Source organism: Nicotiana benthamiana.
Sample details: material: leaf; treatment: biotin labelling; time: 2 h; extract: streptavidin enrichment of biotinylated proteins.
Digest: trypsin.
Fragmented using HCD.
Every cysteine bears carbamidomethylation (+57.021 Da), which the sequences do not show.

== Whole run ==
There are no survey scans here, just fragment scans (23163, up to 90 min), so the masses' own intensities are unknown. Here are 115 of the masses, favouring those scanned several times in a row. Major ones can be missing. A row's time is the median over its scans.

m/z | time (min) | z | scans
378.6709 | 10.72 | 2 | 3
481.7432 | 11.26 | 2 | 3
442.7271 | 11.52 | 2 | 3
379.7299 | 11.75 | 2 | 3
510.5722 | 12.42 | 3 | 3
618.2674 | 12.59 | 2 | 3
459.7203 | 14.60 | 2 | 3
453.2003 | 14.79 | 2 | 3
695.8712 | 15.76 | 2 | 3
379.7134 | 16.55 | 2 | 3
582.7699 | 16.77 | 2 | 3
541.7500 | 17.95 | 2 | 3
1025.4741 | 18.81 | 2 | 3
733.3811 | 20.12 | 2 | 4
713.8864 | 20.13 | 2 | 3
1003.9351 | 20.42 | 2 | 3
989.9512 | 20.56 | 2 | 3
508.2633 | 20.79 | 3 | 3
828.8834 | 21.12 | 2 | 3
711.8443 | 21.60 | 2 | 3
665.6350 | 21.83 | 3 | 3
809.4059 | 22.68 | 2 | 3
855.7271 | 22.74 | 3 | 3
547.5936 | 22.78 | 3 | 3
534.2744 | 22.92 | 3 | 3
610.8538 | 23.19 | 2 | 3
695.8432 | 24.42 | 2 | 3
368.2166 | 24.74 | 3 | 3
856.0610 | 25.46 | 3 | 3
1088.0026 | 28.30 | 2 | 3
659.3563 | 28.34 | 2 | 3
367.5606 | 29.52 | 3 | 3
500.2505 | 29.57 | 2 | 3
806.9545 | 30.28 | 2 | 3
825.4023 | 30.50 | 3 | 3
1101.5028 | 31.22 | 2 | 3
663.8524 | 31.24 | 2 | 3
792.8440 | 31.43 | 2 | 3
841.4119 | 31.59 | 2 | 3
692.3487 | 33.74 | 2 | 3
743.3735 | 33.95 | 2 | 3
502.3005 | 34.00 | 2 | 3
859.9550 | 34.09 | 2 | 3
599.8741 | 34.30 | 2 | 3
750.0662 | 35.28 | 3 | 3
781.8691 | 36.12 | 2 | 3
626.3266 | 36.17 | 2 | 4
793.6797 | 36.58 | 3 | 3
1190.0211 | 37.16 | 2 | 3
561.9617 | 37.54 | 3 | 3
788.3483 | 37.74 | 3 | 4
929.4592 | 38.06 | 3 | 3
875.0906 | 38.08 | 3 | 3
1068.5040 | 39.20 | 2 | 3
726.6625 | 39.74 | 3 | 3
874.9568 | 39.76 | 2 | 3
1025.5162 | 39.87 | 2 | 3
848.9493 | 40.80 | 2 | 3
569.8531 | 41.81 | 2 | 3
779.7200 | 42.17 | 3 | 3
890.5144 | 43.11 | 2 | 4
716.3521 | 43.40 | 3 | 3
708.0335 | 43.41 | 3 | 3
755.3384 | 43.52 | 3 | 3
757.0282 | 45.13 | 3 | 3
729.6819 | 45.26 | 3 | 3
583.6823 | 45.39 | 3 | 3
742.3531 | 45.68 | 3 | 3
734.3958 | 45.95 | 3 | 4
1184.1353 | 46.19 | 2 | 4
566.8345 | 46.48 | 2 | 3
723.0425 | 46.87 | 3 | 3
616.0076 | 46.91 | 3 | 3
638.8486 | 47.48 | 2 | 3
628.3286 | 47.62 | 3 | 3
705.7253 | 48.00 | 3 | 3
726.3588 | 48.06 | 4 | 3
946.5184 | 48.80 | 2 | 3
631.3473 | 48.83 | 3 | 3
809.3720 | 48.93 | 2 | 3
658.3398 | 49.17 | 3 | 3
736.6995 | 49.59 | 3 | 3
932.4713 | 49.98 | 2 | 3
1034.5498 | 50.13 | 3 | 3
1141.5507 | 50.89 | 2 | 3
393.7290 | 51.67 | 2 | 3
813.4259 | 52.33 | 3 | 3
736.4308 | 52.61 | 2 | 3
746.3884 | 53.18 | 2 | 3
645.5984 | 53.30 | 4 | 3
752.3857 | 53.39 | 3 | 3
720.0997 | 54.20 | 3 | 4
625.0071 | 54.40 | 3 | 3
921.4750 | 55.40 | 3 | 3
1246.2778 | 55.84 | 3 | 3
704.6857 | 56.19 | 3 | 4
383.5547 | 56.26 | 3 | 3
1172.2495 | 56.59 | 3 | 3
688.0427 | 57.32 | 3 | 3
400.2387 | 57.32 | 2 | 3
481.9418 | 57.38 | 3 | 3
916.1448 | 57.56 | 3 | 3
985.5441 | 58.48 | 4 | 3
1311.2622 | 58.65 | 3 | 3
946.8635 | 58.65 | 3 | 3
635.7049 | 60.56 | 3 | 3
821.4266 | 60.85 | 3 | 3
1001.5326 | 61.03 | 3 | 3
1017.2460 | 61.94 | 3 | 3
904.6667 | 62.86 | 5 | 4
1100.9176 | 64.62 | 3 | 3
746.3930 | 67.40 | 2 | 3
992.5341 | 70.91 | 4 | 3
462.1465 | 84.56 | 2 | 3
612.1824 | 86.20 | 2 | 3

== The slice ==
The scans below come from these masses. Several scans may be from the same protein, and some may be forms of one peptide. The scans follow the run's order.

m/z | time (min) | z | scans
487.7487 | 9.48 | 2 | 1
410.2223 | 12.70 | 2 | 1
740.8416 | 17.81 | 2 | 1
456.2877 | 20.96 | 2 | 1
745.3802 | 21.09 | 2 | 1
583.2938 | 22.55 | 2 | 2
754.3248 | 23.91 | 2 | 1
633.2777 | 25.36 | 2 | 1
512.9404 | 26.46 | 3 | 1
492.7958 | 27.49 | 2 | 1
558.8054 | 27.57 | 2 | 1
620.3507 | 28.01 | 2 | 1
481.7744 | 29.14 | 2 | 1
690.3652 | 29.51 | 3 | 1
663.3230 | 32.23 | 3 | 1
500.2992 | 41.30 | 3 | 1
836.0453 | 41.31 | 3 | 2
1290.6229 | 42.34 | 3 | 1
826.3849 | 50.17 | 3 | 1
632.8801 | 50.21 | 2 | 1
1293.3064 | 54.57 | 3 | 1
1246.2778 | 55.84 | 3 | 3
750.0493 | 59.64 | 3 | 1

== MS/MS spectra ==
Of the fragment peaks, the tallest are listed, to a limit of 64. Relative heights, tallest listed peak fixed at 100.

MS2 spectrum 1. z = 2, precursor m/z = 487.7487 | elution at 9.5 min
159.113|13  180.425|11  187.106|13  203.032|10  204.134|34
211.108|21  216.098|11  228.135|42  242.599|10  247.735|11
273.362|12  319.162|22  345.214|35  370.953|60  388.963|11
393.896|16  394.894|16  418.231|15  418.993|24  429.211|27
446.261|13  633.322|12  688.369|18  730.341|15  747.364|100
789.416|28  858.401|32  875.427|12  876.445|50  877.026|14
Sequence: VQNTNVDGK
Certainty: 99%
Source protein: 40S ribosomal protein S18-like (LOC104232707, A0A1U7XCT8, Nicotiana sylvestris)
Interpreted peaks: 187.11 [y2-NH3]; 204.13 [y2]; 211.11 [b2-NH3]; 216.10 [internal NT]; 228.14 [b2]; 319.16 [y3]; 418.23 [y4]; 429.21 [y8-H2O²⁺]; 633.32 [y6]; 730.34 [y7-NH3]; 747.36 [y7]; 858.40 [y8-NH3]; 875.43 [y8]

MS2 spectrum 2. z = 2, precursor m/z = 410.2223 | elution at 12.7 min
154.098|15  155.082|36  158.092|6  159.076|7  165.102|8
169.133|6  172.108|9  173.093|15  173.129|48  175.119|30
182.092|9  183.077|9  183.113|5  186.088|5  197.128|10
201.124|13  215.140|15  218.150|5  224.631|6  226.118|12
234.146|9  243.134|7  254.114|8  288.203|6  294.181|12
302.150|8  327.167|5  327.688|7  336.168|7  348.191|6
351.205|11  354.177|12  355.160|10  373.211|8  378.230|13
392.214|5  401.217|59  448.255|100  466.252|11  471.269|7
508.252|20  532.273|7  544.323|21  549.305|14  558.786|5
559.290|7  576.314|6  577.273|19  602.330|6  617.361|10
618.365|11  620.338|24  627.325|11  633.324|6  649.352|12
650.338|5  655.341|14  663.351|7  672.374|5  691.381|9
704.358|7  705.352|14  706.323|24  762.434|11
Sequence: QAATPGFK
Certainty: 99%
Source protein: Serine hydroxymethyltransferase (LOC107800464, A0A1S4ARC4, Nicotiana tabacum)
Interpreted peaks: 172.11 [a2]; 182.09 [b2-H2O]; 183.08 [b2-NH3]; 224.63 [y4²⁺]; 254.11 [b3-NH3]; 294.18 [y2]; 302.15 [internal PGF]; 327.17 [internal ATPG]; 351.21 [y3]; 354.18 [b4-H2O]; 355.16 [b4-NH3]; 401.22 [precursor-H2O²⁺]; 448.26 [y4]; 508.25 [b6-H2O]; 532.27 [y5-NH3]; 549.31 [y5]; 602.33 [y6-H2O]; 620.34 [y6]; 691.38 [y7]

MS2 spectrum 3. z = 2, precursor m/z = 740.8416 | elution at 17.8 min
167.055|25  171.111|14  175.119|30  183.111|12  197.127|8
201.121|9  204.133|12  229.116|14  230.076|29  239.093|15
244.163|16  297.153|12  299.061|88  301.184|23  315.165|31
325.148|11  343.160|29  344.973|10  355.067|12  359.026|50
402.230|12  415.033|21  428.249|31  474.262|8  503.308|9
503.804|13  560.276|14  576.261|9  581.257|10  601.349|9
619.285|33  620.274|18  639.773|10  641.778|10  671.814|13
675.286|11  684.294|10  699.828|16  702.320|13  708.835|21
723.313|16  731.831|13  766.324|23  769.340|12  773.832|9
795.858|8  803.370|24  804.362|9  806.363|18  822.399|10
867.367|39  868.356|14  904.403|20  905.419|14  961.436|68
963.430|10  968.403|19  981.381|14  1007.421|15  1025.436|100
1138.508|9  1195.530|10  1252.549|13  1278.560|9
Sequence: LN(deam)GGLGTTM(ox)GCTGPK
Certainty: 98%
Source protein: UTP--glucose-1-phosphate uridylyltransferase (LOC107821280, A0A1S4CQ62, Nicotiana tabacum)
Interpreted peaks: 201.12 [a2]; 229.12 [b2]; 230.08 [internal N(deam)GG]; 244.16 [y2]; 301.18 [y3]; 315.17 [a4]; 325.15 [b4-H2O]; 343.16 [b4]; 402.23 [y4]; 619.29 [y6]; 675.29 [y14-H2O²⁺]; 684.29 [y14²⁺]; 702.32 [y7-CH4SO]; 708.84 [precursor-CH4SO²⁺]; 731.83 [precursor-H2O²⁺]; 766.32 [y7]; 867.37 [y8]; 961.44 [y10-CH4SO]; 968.40 [y9]; 1007.42 [y10-H2O]; 1025.44 [y10]; 1138.51 [y11]; 1195.53 [y12]; 1252.55 [y13]

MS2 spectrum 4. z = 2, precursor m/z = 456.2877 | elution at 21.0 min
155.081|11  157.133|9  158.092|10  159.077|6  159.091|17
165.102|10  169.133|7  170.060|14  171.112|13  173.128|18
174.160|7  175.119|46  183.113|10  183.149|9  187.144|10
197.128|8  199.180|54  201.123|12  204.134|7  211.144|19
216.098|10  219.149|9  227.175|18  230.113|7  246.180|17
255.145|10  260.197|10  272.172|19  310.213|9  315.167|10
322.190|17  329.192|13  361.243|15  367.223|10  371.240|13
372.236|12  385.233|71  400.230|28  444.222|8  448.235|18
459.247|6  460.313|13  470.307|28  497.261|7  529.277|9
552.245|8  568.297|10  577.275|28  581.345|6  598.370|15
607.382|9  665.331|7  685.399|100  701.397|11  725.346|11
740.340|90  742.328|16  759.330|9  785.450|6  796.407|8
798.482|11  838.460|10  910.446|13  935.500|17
Sequence: LLSQVVPR
Certainty: 99%
Source protein: Cystathionine beta-lyase, chloroplastic (LOC104225853, A0A1U7WBM1, Nicotiana sylvestris)
Interpreted peaks: 158.09 [y1-NH3]; 175.12 [y1]; 199.18 [a2]; 227.18 [b2]; 255.15 [y2-NH3]; 272.17 [y2]; 315.17 [internal SQV]; 371.24 [y3]; 470.31 [y4]; 581.35 [y5-NH3]; 598.37 [y5]; 685.40 [y6]; 798.48 [y7]

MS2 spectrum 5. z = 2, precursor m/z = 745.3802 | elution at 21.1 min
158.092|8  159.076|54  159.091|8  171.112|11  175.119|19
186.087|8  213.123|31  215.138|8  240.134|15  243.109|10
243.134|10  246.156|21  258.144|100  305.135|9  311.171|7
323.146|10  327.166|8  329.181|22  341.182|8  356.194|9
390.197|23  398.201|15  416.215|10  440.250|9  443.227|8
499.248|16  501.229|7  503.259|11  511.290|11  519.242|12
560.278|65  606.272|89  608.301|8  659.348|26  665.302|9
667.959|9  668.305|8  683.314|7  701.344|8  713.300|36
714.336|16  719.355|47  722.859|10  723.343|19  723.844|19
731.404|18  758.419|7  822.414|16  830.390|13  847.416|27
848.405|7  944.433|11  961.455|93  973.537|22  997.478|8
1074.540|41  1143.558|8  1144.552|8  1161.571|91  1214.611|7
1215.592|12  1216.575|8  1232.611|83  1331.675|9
Sequence: SAVASLNQISENEK
Certainty: 99%
Source protein: UTP--glucose-1-phosphate uridylyltransferase (LOC107821280, A0A1S4CQ62, Nicotiana tabacum)
Interpreted peaks: 159.08 [b2]; 171.11 [internal AV]; 240.13 [b3-H2O]; 243.11 [internal NQ]; 258.14 [b3]; 311.17 [b4-H2O]; 329.18 [b4]; 356.19 [internal LNQ]; 390.20 [y3]; 398.20 [b5-H2O]; 416.22 [b5]; 443.23 [internal SLNQ]; 501.23 [y4-H2O]; 511.29 [b6-H2O]; 519.24 [y4]; 606.27 [y5]; 701.34 [y6-H2O]; 719.36 [y6]; 830.39 [y7-NH3]; 847.42 [y7]; 944.43 [y8-NH3]; 961.46 [y8]; 1074.54 [y9]; 1143.56 [y10-H2O]; 1144.55 [y10-NH3]; 1161.57 [y10]; 1215.59 [y11-NH3]; 1232.61 [y11]; 1331.68 [y12]

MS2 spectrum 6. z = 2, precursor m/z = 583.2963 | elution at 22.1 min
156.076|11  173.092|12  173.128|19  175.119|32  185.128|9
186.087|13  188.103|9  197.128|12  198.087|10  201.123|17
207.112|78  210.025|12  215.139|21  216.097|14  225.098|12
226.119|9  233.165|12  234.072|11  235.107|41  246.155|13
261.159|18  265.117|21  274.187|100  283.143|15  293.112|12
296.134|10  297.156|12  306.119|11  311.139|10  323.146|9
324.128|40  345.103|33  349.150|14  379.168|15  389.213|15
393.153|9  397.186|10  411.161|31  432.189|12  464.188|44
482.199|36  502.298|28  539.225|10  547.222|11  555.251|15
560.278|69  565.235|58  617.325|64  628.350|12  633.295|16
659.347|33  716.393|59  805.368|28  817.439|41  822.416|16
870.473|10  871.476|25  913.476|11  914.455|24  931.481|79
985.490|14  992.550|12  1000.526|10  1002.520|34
Sequence: YANTVDLDVR
Certainty: 99%
Source protein: Starch synthase, chloroplastic/amyloplastic (LOC107780738, A0A1S3YWV1, Nicotiana tabacum)
Interpreted peaks: 173.13 [internal TV-CO]; 175.12 [y1]; 186.09 [internal AN]; 188.10 [internal NT-CO]; 198.09 [internal NT-H2O]; 201.12 [internal TV]; 207.11 [a2]; 216.10 [internal NT]; 235.11 [b2]; 274.19 [y2]; 349.15 [b3]; 389.21 [y3]; 432.19 [b4-H2O]; 502.30 [y4]; 617.33 [y5]; 716.39 [y6]; 817.44 [y7]; 913.48 [y8-H2O]; 914.46 [y8-NH3]; 931.48 [y8]; 985.49 [y9-NH3]; 1002.52 [y9]

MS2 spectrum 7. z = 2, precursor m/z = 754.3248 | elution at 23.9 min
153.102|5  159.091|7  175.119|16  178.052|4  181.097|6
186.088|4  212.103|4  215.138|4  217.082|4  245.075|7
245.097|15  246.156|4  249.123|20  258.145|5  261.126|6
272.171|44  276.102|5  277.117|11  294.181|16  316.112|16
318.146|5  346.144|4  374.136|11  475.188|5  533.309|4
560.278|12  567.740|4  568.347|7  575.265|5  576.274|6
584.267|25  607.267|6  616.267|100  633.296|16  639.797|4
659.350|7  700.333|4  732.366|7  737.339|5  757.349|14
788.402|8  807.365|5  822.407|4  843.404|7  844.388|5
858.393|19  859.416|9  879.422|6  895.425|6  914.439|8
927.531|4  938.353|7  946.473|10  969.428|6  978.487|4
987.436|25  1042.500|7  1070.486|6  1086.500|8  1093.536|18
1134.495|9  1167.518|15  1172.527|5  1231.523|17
Sequence: FEPM(ox)ETGGGYEFK
Certainty: 99%
Source protein: Elongation factor G, chloroplastic (LOC104240659, A0A1U7XP58, Nicotiana sylvestris)
Interpreted peaks: 249.12 [a2]; 277.12 [b2]; 294.18 [y2]; 374.14 [internal EPM(ox)]; 567.74 [y10²⁺]; 584.27 [y11-CH4SO²⁺]; 607.27 [y11-H2O²⁺]; 616.27 [y11²⁺]; 700.33 [y6]; 757.35 [y7]; 858.39 [y8]; 969.43 [y9-H2O]; 987.44 [y9]; 1231.52 [y11]

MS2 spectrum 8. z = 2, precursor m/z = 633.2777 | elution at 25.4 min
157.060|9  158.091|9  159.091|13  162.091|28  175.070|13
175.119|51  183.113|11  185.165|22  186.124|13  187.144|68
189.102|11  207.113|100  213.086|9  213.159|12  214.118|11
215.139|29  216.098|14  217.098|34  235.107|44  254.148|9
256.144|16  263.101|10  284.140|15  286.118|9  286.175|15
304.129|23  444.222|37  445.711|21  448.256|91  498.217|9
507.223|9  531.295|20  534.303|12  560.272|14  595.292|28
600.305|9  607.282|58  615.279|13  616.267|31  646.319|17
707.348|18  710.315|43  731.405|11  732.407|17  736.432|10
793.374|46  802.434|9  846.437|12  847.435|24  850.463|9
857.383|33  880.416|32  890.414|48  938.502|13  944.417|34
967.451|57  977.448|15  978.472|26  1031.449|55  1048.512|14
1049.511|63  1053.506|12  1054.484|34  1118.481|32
Sequence: FSSSFDM(ox)PGFK
Certainty: 99%
Source protein: Serine hydroxymethyltransferase (LOC107800464, A0A1S4ARC4, Nicotiana tabacum)
Interpreted peaks: 207.11 [a2]; 217.10 [b2-H2O]; 235.11 [b2]; 304.13 [b3-H2O]; 448.26 [y4]; 507.22 [y9-H2O²⁺]; 531.30 [y5-CH4SO]; 595.29 [y5]; 646.32 [y6-CH4SO]; 710.32 [y6]; 857.38 [y7]; 880.42 [y8-CH4SO]; 944.42 [y8]; 967.45 [y9-CH4SO]; 1031.45 [y9]; 1054.48 [y10-CH4SO]; 1118.48 [y10]

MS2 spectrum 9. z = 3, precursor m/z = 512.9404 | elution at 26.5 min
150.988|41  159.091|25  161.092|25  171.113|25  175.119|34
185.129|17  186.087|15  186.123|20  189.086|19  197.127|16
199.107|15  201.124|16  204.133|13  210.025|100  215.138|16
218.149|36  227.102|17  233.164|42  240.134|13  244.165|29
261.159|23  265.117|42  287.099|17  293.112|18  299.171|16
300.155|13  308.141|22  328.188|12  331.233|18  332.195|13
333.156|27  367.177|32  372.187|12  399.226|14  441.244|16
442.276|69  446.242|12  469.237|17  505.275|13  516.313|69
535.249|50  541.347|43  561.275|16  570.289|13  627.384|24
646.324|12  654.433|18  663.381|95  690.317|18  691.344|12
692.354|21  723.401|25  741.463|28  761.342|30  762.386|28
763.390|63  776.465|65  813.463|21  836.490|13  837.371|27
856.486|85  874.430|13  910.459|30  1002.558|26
Sequence: YEKNPELFGQLAK
Certainty: 99%
Source protein: Carbonic anhydrase (LOC104249330, A0A1U7YXZ6, Nicotiana sylvestris)
Interpreted peaks: 201.12 [y2-NH3]; 218.15 [y2]; 265.12 [a2]; 293.11 [b2]; 299.17 [internal GQL]; 308.14 [b5-NH3²⁺]; 331.23 [y3]; 332.20 [y6²⁺]; 333.16 [internal FGQ]; 372.19 [internal EKN]; 446.24 [internal LFGQ]; 469.24 [internal EKNP]; 516.31 [y5]; 535.25 [b4]; 663.38 [y6]; 761.34 [b6]; 776.47 [y7]; 874.43 [b7]; 1002.56 [y9]
Probable co-eluting peptide: AVDSLVPIGR, charge 2, m/z 513.80; its peaks: 171.11 [b2]; 175.12 [y1]; 442.28 [y4]; 541.35 [y5]; 654.43 [y6]; 741.46 [y7]; 856.49 [y8]

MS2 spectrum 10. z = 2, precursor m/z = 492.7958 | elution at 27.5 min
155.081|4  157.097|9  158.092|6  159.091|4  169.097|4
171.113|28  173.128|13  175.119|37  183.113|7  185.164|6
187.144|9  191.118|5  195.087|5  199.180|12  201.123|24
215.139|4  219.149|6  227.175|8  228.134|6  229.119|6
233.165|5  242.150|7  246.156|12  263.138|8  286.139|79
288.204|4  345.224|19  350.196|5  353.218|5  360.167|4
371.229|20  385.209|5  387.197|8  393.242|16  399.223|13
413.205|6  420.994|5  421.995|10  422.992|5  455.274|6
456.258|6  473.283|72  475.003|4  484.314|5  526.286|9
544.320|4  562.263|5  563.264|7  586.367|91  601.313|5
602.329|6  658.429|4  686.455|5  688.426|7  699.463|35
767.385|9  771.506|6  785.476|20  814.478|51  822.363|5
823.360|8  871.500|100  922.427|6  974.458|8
Sequence: LGDLLQVAR
Certainty: 99%
Source protein: Aldo-keto reductase family 4 member C10-like (LOC104238810, A0A1U7XL28, Nicotiana sylvestris)
Interpreted peaks: 158.09 [y1-NH3]; 171.11 [b2]; 175.12 [y1]; 199.18 [internal LL-CO]; 201.12 [internal DL-CO]; 227.18 [internal LL]; 228.13 [internal QV]; 229.12 [internal DL]; 242.15 [internal LQ]; 246.16 [y2]; 286.14 [b3]; 345.22 [y3]; 371.23 [a4]; 399.22 [b4]; 455.27 [y4-H2O]; 456.26 [y4-NH3]; 473.28 [y4]; 586.37 [y5]; 814.48 [y7]; 871.50 [y8]

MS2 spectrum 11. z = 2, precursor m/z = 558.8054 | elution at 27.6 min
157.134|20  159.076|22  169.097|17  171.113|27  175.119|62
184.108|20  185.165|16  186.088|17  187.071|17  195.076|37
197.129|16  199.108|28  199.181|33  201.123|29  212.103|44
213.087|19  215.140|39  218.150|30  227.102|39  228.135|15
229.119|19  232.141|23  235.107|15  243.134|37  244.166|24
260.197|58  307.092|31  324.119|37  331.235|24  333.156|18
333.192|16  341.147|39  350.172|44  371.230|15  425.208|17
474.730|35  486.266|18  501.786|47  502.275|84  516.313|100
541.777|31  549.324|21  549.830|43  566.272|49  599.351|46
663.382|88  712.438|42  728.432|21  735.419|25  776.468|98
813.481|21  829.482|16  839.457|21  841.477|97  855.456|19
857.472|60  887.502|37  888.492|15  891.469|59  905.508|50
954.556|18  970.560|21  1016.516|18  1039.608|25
Against scan 9, this peptide measures about 420.20 Da lighter. Shared peaks include that scan's y2, y3, y5, y6 and y7. Shifted by that mass: scan 9's b6 to 341.15 (b3 here).
Sequence: NPELFGQLAK
Certainty: 99%
Source protein: Carbonic anhydrase (LOC104249330, A0A1U7YXZ6, Nicotiana sylvestris)
Interpreted peaks: 184.11 [a2]; 195.08 [b2-NH3]; 201.12 [y2-NH3]; 212.10 [b2]; 218.15 [y2]; 324.12 [b3-NH3]; 331.24 [y3]; 333.16 [internal FGQ]; 341.15 [b3]; 501.79 [y9²⁺]; 516.31 [y5]; 663.38 [y6]; 776.47 [y7]; 887.50 [y8-H2O]; 888.49 [y8-NH3]; 905.51 [y8]

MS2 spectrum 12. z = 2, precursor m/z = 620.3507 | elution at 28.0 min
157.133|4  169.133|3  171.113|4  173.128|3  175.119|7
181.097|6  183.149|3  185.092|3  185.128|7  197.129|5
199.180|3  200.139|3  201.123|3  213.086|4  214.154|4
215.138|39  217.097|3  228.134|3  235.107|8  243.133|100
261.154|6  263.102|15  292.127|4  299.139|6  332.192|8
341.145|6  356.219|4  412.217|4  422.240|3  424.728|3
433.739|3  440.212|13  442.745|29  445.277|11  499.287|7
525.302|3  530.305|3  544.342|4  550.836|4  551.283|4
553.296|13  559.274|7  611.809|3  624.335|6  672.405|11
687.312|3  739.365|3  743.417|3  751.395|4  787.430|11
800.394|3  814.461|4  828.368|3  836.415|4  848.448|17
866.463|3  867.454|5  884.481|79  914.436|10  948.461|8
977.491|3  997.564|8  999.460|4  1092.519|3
Sequence: LEIPDGAVIANK
Certainty: 70%
Runners-up: LEIPDGAVLANK, probability 30%
Source protein: UTP--glucose-1-phosphate uridylyltransferase (LOC107821280, A0A1S4CQ62, Nicotiana tabacum)
Interpreted peaks under the best match: 157.13 [internal IA-CO]; 171.11 [internal AV]; 185.09 [internal PD-CO]; 185.13 [internal IA]; 213.09 [internal PD]; 215.14 [a2]; 228.13 [internal GAV]; 243.13 [b2]; 261.15 [y2]; 332.19 [y3]; 341.15 [internal PDGA]; 356.22 [b3]; 433.74 [y9-H2O²⁺]; 440.21 [internal PDGAV]; 442.75 [y9²⁺]; 445.28 [y4]; 499.29 [y10²⁺]; 544.34 [y5]; 553.30 [internal PDGAVI]; 672.41 [y7]; 787.43 [y8]; 866.46 [y9-H2O]; 867.45 [y9-NH3]; 884.48 [y9]; 997.56 [y10]

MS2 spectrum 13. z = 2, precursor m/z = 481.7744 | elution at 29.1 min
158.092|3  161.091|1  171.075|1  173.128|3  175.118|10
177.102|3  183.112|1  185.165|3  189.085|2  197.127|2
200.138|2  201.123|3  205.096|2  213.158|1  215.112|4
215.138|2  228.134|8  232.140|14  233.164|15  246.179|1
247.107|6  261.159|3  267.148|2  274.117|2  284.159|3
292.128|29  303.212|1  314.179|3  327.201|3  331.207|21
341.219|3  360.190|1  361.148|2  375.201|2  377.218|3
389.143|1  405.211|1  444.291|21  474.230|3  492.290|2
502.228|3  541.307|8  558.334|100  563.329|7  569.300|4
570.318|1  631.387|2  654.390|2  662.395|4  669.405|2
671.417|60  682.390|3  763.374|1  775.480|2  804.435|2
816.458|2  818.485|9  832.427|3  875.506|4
Sequence: SGFINLVGR
Certainty: 99%
Source protein: UTP--glucose-1-phosphate uridylyltransferase (LOC107821280, A0A1S4CQ62, Nicotiana tabacum)
Interpreted peaks: 158.09 [y1-NH3]; 175.12 [y1]; 177.10 [internal GF-CO]; 185.17 [internal LV-CO]; 200.14 [internal IN-CO]; 205.10 [internal GF]; 213.16 [internal LV]; 215.11 [y2-NH3]; 228.13 [internal IN]; 232.14 [y2]; 233.16 [internal FI-CO]; 261.16 [internal FI]; 274.12 [b3-H2O]; 292.13 [b3]; 314.18 [y3-NH3]; 327.20 [internal NLV]; 331.21 [y3]; 341.22 [internal INL]; 375.20 [internal FIN]; 377.22 [a4]; 405.21 [b4]; 444.29 [y4]; 502.23 [b5-NH3]; 541.31 [y5-NH3]; 558.33 [y5]; 654.39 [y6-NH3]; 671.42 [y6]; 818.49 [y7]; 875.51 [y8]

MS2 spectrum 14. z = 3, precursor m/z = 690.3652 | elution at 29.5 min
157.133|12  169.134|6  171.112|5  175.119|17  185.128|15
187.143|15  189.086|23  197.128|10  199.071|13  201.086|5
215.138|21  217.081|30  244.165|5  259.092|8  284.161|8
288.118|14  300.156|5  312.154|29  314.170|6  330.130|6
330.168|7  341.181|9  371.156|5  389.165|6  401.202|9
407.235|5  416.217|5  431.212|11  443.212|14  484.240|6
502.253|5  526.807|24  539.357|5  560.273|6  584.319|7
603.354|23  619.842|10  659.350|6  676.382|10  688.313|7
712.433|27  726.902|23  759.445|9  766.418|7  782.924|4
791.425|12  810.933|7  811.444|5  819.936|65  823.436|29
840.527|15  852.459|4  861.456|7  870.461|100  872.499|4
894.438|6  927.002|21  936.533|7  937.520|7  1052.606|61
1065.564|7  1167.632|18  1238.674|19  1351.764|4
Sequence: DTITGETLADPDKPVVLER
Certainty: 99%
Source protein: Elongation factor G, chloroplastic (LOC104240659, A0A1U7XP58, Nicotiana sylvestris)
Interpreted peaks: 169.13 [internal PV-CO]; 175.12 [y1]; 187.14 [internal TI-CO]; 189.09 [a2]; 197.13 [internal PV]; 199.07 [b2-H2O]; 215.14 [internal TI]; 217.08 [b2]; 288.12 [internal TGE]; 300.16 [internal LAD]; 312.15 [b3-H2O]; 330.17 [b3]; 341.18 [internal PDK]; 389.17 [internal TGET]; 401.20 [internal ITGE]; 431.21 [b4]; 526.81 [y9²⁺]; 584.32 [y10²⁺]; 619.84 [y11²⁺]; 676.38 [y12²⁺]; 712.43 [y6]; 726.90 [y13²⁺]; 791.43 [y14²⁺]; 810.93 [y15-H2O²⁺]; 819.94 [y15²⁺]; 840.53 [y7]; 861.46 [y16-H2O²⁺]; 870.46 [y16²⁺]; 927.00 [y17²⁺]; 1052.61 [y9]; 1167.63 [y10]; 1238.67 [y11]; 1351.76 [y12]
Probable co-eluting peptide: LAEEIGYPVM(ox)IK, charge 2, m/z 689.87; its peaks: 185.13 [b2]; 314.17 [b3]; 443.21 [b4]; 603.35 [y5]; 766.42 [y6]; 823.44 [y7]; 1065.56 [y9]

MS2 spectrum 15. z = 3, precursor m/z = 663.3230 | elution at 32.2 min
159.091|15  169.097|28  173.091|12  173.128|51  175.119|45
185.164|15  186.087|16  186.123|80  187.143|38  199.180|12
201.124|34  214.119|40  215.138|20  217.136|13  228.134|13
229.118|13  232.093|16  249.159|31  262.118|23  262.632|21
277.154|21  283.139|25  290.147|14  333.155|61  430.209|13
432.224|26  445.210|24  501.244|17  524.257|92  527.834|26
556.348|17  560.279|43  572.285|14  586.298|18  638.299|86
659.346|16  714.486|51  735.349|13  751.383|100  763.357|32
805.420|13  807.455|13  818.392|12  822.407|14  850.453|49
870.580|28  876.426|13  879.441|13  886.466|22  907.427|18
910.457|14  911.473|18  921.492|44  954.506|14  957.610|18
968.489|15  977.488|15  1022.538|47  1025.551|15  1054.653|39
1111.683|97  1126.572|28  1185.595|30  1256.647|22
Sequence: SGSPANFAAYTAVLNPHDR
Certainty: 99%
Source protein: Serine hydroxymethyltransferase (LOC107800464, A0A1S4ARC4, Nicotiana tabacum)
Interpreted peaks: 175.12 [y1]; 232.09 [b3]; 262.63 [y4²⁺]; 283.14 [internal PAN]; 290.15 [y2]; 333.16 [internal ANF]; 430.21 [internal PANF]; 501.24 [internal PANFA]; 524.26 [y4]; 572.29 [internal PANFAA]; 586.30 [y16³⁺]; 638.30 [y5]; 751.38 [y6]; 850.45 [y7]; 907.43 [b18²⁺]; 921.49 [y8]; 1022.54 [y9]; 1185.60 [y10]; 1256.65 [y11]

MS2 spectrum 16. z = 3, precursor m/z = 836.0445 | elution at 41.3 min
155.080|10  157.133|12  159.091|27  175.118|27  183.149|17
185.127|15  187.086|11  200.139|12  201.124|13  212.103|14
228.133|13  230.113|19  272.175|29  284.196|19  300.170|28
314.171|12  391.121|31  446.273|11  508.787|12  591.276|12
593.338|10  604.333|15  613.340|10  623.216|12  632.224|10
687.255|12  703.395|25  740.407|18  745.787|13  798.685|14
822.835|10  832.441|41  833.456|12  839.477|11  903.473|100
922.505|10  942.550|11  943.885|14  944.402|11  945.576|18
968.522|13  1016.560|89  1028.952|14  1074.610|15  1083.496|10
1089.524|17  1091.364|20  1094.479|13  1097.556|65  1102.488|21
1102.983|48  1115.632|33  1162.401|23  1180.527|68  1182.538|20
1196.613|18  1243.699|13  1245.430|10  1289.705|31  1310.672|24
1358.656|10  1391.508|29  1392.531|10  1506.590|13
Sequence: no reliable match

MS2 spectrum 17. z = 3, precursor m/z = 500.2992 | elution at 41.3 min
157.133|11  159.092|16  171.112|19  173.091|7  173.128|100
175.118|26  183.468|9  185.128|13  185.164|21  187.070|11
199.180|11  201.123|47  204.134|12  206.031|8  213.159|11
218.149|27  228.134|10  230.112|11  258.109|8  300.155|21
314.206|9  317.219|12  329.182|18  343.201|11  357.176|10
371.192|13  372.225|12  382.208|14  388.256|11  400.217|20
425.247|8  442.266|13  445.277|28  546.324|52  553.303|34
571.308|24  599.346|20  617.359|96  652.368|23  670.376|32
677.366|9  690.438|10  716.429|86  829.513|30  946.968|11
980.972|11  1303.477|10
Sequence: TVLADAVIVATGAVAK
Certainty: 99%
Source protein: Thioredoxin reductase (LOC104218868, A0A1U7W0E9, Nicotiana sylvestris)
Interpreted peaks: 157.13 [internal LA-CO]; 171.11 [internal AV]; 173.09 [internal AT]; 173.13 [a2]; 185.13 [internal LA]; 185.16 [internal VL-CO]; 187.07 [internal AD]; 201.12 [b2]; 213.16 [internal VL]; 218.15 [y2]; 228.13 [internal GAV]; 230.11 [internal ATG]; 258.11 [internal ADA]; 300.16 [internal LAD]; 314.21 [b3]; 317.22 [y3]; 329.18 [internal VATG]; 357.18 [internal ADAV]; 371.19 [internal LADA]; 388.26 [y4]; 445.28 [y5]; 546.32 [y6]; 553.30 [b6-H2O]; 571.31 [b6]; 599.35 [y7-H2O]; 617.36 [y7]; 652.37 [b7-H2O]; 670.38 [b7]; 716.43 [y8]; 829.51 [y9]

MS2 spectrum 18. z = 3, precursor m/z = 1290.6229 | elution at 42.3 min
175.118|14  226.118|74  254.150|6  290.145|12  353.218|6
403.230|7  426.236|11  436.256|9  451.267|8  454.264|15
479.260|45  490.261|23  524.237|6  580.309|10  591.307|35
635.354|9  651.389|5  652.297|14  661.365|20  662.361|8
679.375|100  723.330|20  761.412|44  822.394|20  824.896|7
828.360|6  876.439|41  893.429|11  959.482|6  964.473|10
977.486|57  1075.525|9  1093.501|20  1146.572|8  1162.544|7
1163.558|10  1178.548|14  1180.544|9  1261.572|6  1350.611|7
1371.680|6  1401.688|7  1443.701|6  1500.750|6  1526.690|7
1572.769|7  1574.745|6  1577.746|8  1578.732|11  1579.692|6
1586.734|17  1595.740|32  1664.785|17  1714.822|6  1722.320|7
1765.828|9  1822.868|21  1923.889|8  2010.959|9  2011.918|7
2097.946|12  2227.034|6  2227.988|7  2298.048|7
Sequence: unknown

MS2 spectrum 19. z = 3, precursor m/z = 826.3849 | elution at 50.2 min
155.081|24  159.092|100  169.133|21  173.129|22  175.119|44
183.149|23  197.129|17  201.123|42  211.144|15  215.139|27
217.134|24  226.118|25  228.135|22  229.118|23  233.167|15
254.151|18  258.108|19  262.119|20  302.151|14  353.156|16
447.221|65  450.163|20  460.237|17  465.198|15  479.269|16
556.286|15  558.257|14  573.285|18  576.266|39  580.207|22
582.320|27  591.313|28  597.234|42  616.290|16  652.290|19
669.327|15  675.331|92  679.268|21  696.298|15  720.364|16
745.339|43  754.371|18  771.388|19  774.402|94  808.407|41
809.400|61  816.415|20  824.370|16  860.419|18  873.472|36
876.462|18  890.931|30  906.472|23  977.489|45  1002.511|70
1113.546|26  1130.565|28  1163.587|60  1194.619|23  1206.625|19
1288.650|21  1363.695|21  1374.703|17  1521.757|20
Sequence: DGYNFVYPFGWQEVVVEGQDK at M+1
Certainty: 99%
Source protein: PsbP-like protein 1, chloroplastic (LOC104249728, A0A1U7YZF3, Nicotiana sylvestris)
Interpreted peaks: 159.09 [immonium W]; 201.12 [internal EV-CO]; 229.12 [internal EV]; 258.11 [internal QE]; 262.12 [internal NF]; 302.15 [internal PFG]; 447.22 [y4]; 450.16 [b4]; 558.26 [y5-H2O]; 576.27 [y5]; 580.21 [b5-NH3]; 597.23 [b5]; 616.29 [internal PFGWQ]; 675.33 [y6]; 679.27 [b6-NH3]; 696.30 [b6]; 774.40 [y7]; 809.40 [y14²⁺]; 873.47 [y8]; 890.93 [y15²⁺]; 1002.51 [y9]; 1113.55 [y10-NH3]; 1130.57 [y10]

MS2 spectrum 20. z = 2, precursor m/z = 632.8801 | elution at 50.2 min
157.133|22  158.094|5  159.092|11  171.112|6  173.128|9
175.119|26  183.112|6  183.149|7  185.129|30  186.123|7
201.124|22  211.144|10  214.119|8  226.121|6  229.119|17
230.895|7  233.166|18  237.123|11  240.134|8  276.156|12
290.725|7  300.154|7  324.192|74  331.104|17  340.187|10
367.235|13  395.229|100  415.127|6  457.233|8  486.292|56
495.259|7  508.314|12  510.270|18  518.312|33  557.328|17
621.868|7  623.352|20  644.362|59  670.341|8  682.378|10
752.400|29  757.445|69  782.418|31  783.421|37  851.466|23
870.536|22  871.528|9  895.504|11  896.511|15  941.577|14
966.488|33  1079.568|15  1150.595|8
Sequence: (pyro)-QIVALLSAPLEK
Certainty: 99%
Source protein: Vacuolar protein sorting-associated protein 35 (LOC104243973, A0A1U7Y019, Nicotiana sylvestris)
Interpreted peaks: 157.13 [internal AL-CO]; 171.11 [internal VA]; 173.13 [internal LS-CO]; 183.11 [internal LS-H2O]; 183.15 [internal PL-CO]; 185.13 [internal AL]; 201.12 [internal LS]; 211.14 [internal PL]; 276.16 [y2]; 324.19 [b3]; 340.19 [internal PLE]; 367.24 [a4]; 395.23 [b4]; 486.29 [y4]; 508.31 [b5]; 557.33 [y5]; 644.36 [y6]; 757.45 [y7]; 870.54 [y8]; 941.58 [y9]
Probable co-eluting peptide: EAVNVSLGNLLTYPFVR, charge 3, m/z 631.35; its peaks: 175.12 [y1]; 300.15 [b3]; 518.31 [y4]; 782.42 [y6]; 895.50 [y7]

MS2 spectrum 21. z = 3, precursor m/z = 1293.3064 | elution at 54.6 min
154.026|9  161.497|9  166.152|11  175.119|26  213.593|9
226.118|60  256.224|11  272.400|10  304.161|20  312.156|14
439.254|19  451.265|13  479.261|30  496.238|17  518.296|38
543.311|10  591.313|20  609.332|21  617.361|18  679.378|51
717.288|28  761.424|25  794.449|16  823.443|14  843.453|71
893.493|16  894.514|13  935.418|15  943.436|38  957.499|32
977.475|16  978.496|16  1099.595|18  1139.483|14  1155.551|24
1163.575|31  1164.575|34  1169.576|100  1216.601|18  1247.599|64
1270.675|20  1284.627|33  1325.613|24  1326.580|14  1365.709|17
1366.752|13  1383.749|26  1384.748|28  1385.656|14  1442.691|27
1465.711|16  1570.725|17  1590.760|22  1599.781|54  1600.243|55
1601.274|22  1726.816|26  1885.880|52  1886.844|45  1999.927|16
Sequence: GVQPLLDAVVDYLPSPVDLPAM(ox)QGTDPDNPEVTIER at M+1
Certainty: 85%
Source protein: Elongation factor G, chloroplastic (LOC104240659, A0A1U7XP58, Nicotiana sylvestris)
Interpreted peaks: 175.12 [y1]; 226.12 [internal QP]; 304.16 [y2]; 312.16 [internal PVD]; 439.25 [internal PLLD]; 479.26 [y8²⁺]; 496.24 [internal PSPVD]; 518.30 [y4]; 617.36 [y5]; 794.45 [b8]; 843.45 [y7]; 893.49 [b9]; 943.44 [y17²⁺]; 957.50 [y8]; 1155.55 [y21²⁺]; 1169.58 [y10]; 1247.60 [y23²⁺]; 1270.68 [b12]; 1284.63 [y11]; 1366.75 [b13-NH3]; 1383.75 [b13]; 1384.75 [b13 13C]; 1385.66 [y12]; 1442.69 [y13]; 1570.73 [y14]; 1885.88 [y17]

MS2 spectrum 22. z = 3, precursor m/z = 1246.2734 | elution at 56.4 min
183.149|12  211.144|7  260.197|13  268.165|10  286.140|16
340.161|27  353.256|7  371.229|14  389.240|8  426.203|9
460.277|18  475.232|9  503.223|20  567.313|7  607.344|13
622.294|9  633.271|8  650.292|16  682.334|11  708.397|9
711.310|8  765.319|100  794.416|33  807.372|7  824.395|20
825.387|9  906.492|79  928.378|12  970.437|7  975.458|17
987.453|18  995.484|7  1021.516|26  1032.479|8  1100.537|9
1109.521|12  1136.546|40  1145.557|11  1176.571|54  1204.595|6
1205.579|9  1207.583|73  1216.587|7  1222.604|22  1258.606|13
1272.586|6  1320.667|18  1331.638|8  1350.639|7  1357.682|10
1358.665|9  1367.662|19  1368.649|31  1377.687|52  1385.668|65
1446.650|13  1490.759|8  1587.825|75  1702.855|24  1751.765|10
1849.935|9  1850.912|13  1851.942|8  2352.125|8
Sequence: IN(deam)GLPGVGDGNNLYPGGQYFDPLGLADDPTTFAELK
Certainty: 95%
Source protein: a variant or close relative of Chlorophyll a-b binding protein, chloroplastic (LOC104242912, A0A1U7XZL5, Nicotiana sylvestris)
Interpreted peaks: 183.15 [internal LP-CO]; 211.14 [internal LP]; 260.20 [y2]; 268.17 [internal GLP]; 286.14 [b3]; 340.16 [internal PGGQ]; 371.23 [y3-H2O]; 389.24 [y3]; 460.28 [y4]; 503.22 [internal PGGQY]; 567.31 [internal PLGLAD]; 607.34 [y5]; 650.29 [internal PGGQYF]; 708.40 [y6]; 794.42 [y15²⁺]; 906.49 [y8]; 995.48 [b11]; 1021.52 [y9]; 1109.52 [b12]; 1136.55 [y10]; 1176.57 [y22²⁺]; 1204.60 [b13-H2O]; 1205.58 [b13-NH3]; 1207.58 [y11]; 1222.60 [b13]; 1320.67 [y12]; 1357.68 [a14]; 1367.66 [b14-H2O]; 1368.65 [b14-NH3]; 1377.69 [y13]; 1385.67 [b14]; 1490.76 [y14]; 1587.83 [y15]; 1702.86 [y16]; 1849.94 [y17]; 2352.13 [y22]

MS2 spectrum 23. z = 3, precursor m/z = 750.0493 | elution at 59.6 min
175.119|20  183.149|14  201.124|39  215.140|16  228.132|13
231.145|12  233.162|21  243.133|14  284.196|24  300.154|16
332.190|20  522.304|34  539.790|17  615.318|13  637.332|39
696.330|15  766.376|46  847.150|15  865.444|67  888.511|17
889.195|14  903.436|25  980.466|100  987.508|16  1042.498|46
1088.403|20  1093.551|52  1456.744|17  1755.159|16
Sequence: ISVGIEDVNDLIDDLDYALR
Certainty: 90%
Source protein: Cystathionine beta-lyase, chloroplastic (LOC104225853, A0A1U7WBM1, Nicotiana sylvestris)
Interpreted peaks: 175.12 [y1]; 201.12 [b2]; 215.14 [internal IE-CO]; 243.13 [internal IE]; 300.15 [internal GIE]; 522.30 [y4]; 637.33 [y5]; 865.44 [y7]; 980.47 [y8]; 1042.50 [b10]; 1093.55 [y9]

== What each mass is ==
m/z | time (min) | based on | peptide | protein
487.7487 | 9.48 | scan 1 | VQNTNVDGK | 40S ribosomal protein S18-like (A0A1U7XCT8)
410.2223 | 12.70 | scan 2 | QAATPGFK | Serine hydroxymethyltransferase (A0A1S4ARC4)
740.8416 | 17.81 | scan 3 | LN(deam)GGLGTTM(ox)GCTGPK | UTP--glucose-1-phosphate uridylyltransferase (A0A1S4CQ62)
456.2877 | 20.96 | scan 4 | LLSQVVPR | Cystathionine beta-lyase, chloroplastic (A0A1U7WBM1)
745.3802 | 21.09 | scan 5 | SAVASLNQISENEK | UTP--glucose-1-phosphate uridylyltransferase (A0A1S4CQ62)
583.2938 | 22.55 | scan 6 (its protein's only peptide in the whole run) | YANTVDLDVR | Starch synthase, chloroplastic/amyloplastic (A0A1S3YWV1) (rests on one peptide)
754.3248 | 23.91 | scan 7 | FEPM(ox)ETGGGYEFK | Elongation factor G, chloroplastic (A0A1U7XP58)
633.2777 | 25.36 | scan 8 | FSSSFDM(ox)PGFK | Serine hydroxymethyltransferase (A0A1S4ARC4)
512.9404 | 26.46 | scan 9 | YEKNPELFGQLAK | Carbonic anhydrase (A0A1U7YXZ6)
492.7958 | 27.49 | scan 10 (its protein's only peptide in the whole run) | LGDLLQVAR | Aldo-keto reductase family 4 member C10-like (A0A1U7XL28) (rests on one peptide)
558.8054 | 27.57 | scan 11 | NPELFGQLAK | Carbonic anhydrase (A0A1U7YXZ6)
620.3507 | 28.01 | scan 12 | LEIPDGAVIANK (I or L uncertain) | UTP--glucose-1-phosphate uridylyltransferase (A0A1S4CQ62)
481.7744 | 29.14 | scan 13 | SGFINLVGR | UTP--glucose-1-phosphate uridylyltransferase (A0A1S4CQ62)
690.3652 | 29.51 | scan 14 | DTITGETLADPDKPVVLER | Elongation factor G, chloroplastic (A0A1U7XP58)
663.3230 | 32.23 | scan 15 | SGSPANFAAYTAVLNPHDR | Serine hydroxymethyltransferase (A0A1S4ARC4)
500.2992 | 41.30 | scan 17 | TVLADAVIVATGAVAK | Thioredoxin reductase (A0A1U7W0E9)
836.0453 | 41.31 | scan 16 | unknown | -
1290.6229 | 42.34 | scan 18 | unknown | -
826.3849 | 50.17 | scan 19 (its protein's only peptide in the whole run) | DGYNFVYPFGWQEVVVEGQDK at M+1 | PsbP-like protein 1, chloroplastic (A0A1U7YZF3) (rests on one peptide)
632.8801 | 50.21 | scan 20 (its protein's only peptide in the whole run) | (pyro)-QIVALLSAPLEK | Vacuolar protein sorting-associated protein 35 (A0A1U7Y019) (rests on one peptide)
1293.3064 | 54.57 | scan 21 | GVQPLLDAVVDYLPSPVDLPAM(ox)QGTDPDNPEVTIER at M+1 | Elongation factor G, chloroplastic (A0A1U7XP58)
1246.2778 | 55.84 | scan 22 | IN(deam)GLPGVGDGNNLYPGGQYFDPLGLADDPTTFAELK | a variant or close relative of Chlorophyll a-b binding protein, chloroplastic (A0A1U7XZL5)
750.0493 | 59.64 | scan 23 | ISVGIEDVNDLIDDLDYALR | Cystathionine beta-lyase, chloroplastic (A0A1U7WBM1)

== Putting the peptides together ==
- Scans 2, 8 and 15: 3 peptides of Serine hydroxymethyltransferase (LOC107800464, A0A1S4ARC4, Nicotiana tabacum). These scans cover residues 105-123, 305-312 and 453-463 of its 471 residues.
- Scans 3, 5, 12 and 13: 4 peptides of UTP--glucose-1-phosphate uridylyltransferase (LOC107821280, A0A1S4CQ62, Nicotiana tabacum). These scans cover residues 19-41, 91-105 and 457-468 of its 476 residues.
- Scans 4 and 23: 2 peptides of Cystathionine beta-lyase, chloroplastic (LOC104225853, A0A1U7WBM1, Nicotiana sylvestris). These scans cover residues 196-203 and 450-469 of its 473 residues.
- Scans 7, 14 and 21: 3 peptides of Elongation factor G, chloroplastic (LOC104240659, A0A1U7XP58, Nicotiana sylvestris). These scans cover residues 354-389, 470-488 and 601-613 of its 784 residues.
- Scans 9 and 11: 2 peptides of Carbonic anhydrase (LOC104249330, A0A1U7YXZ6, Nicotiana sylvestris). These scans cover residues 87-99 of its 279 residues.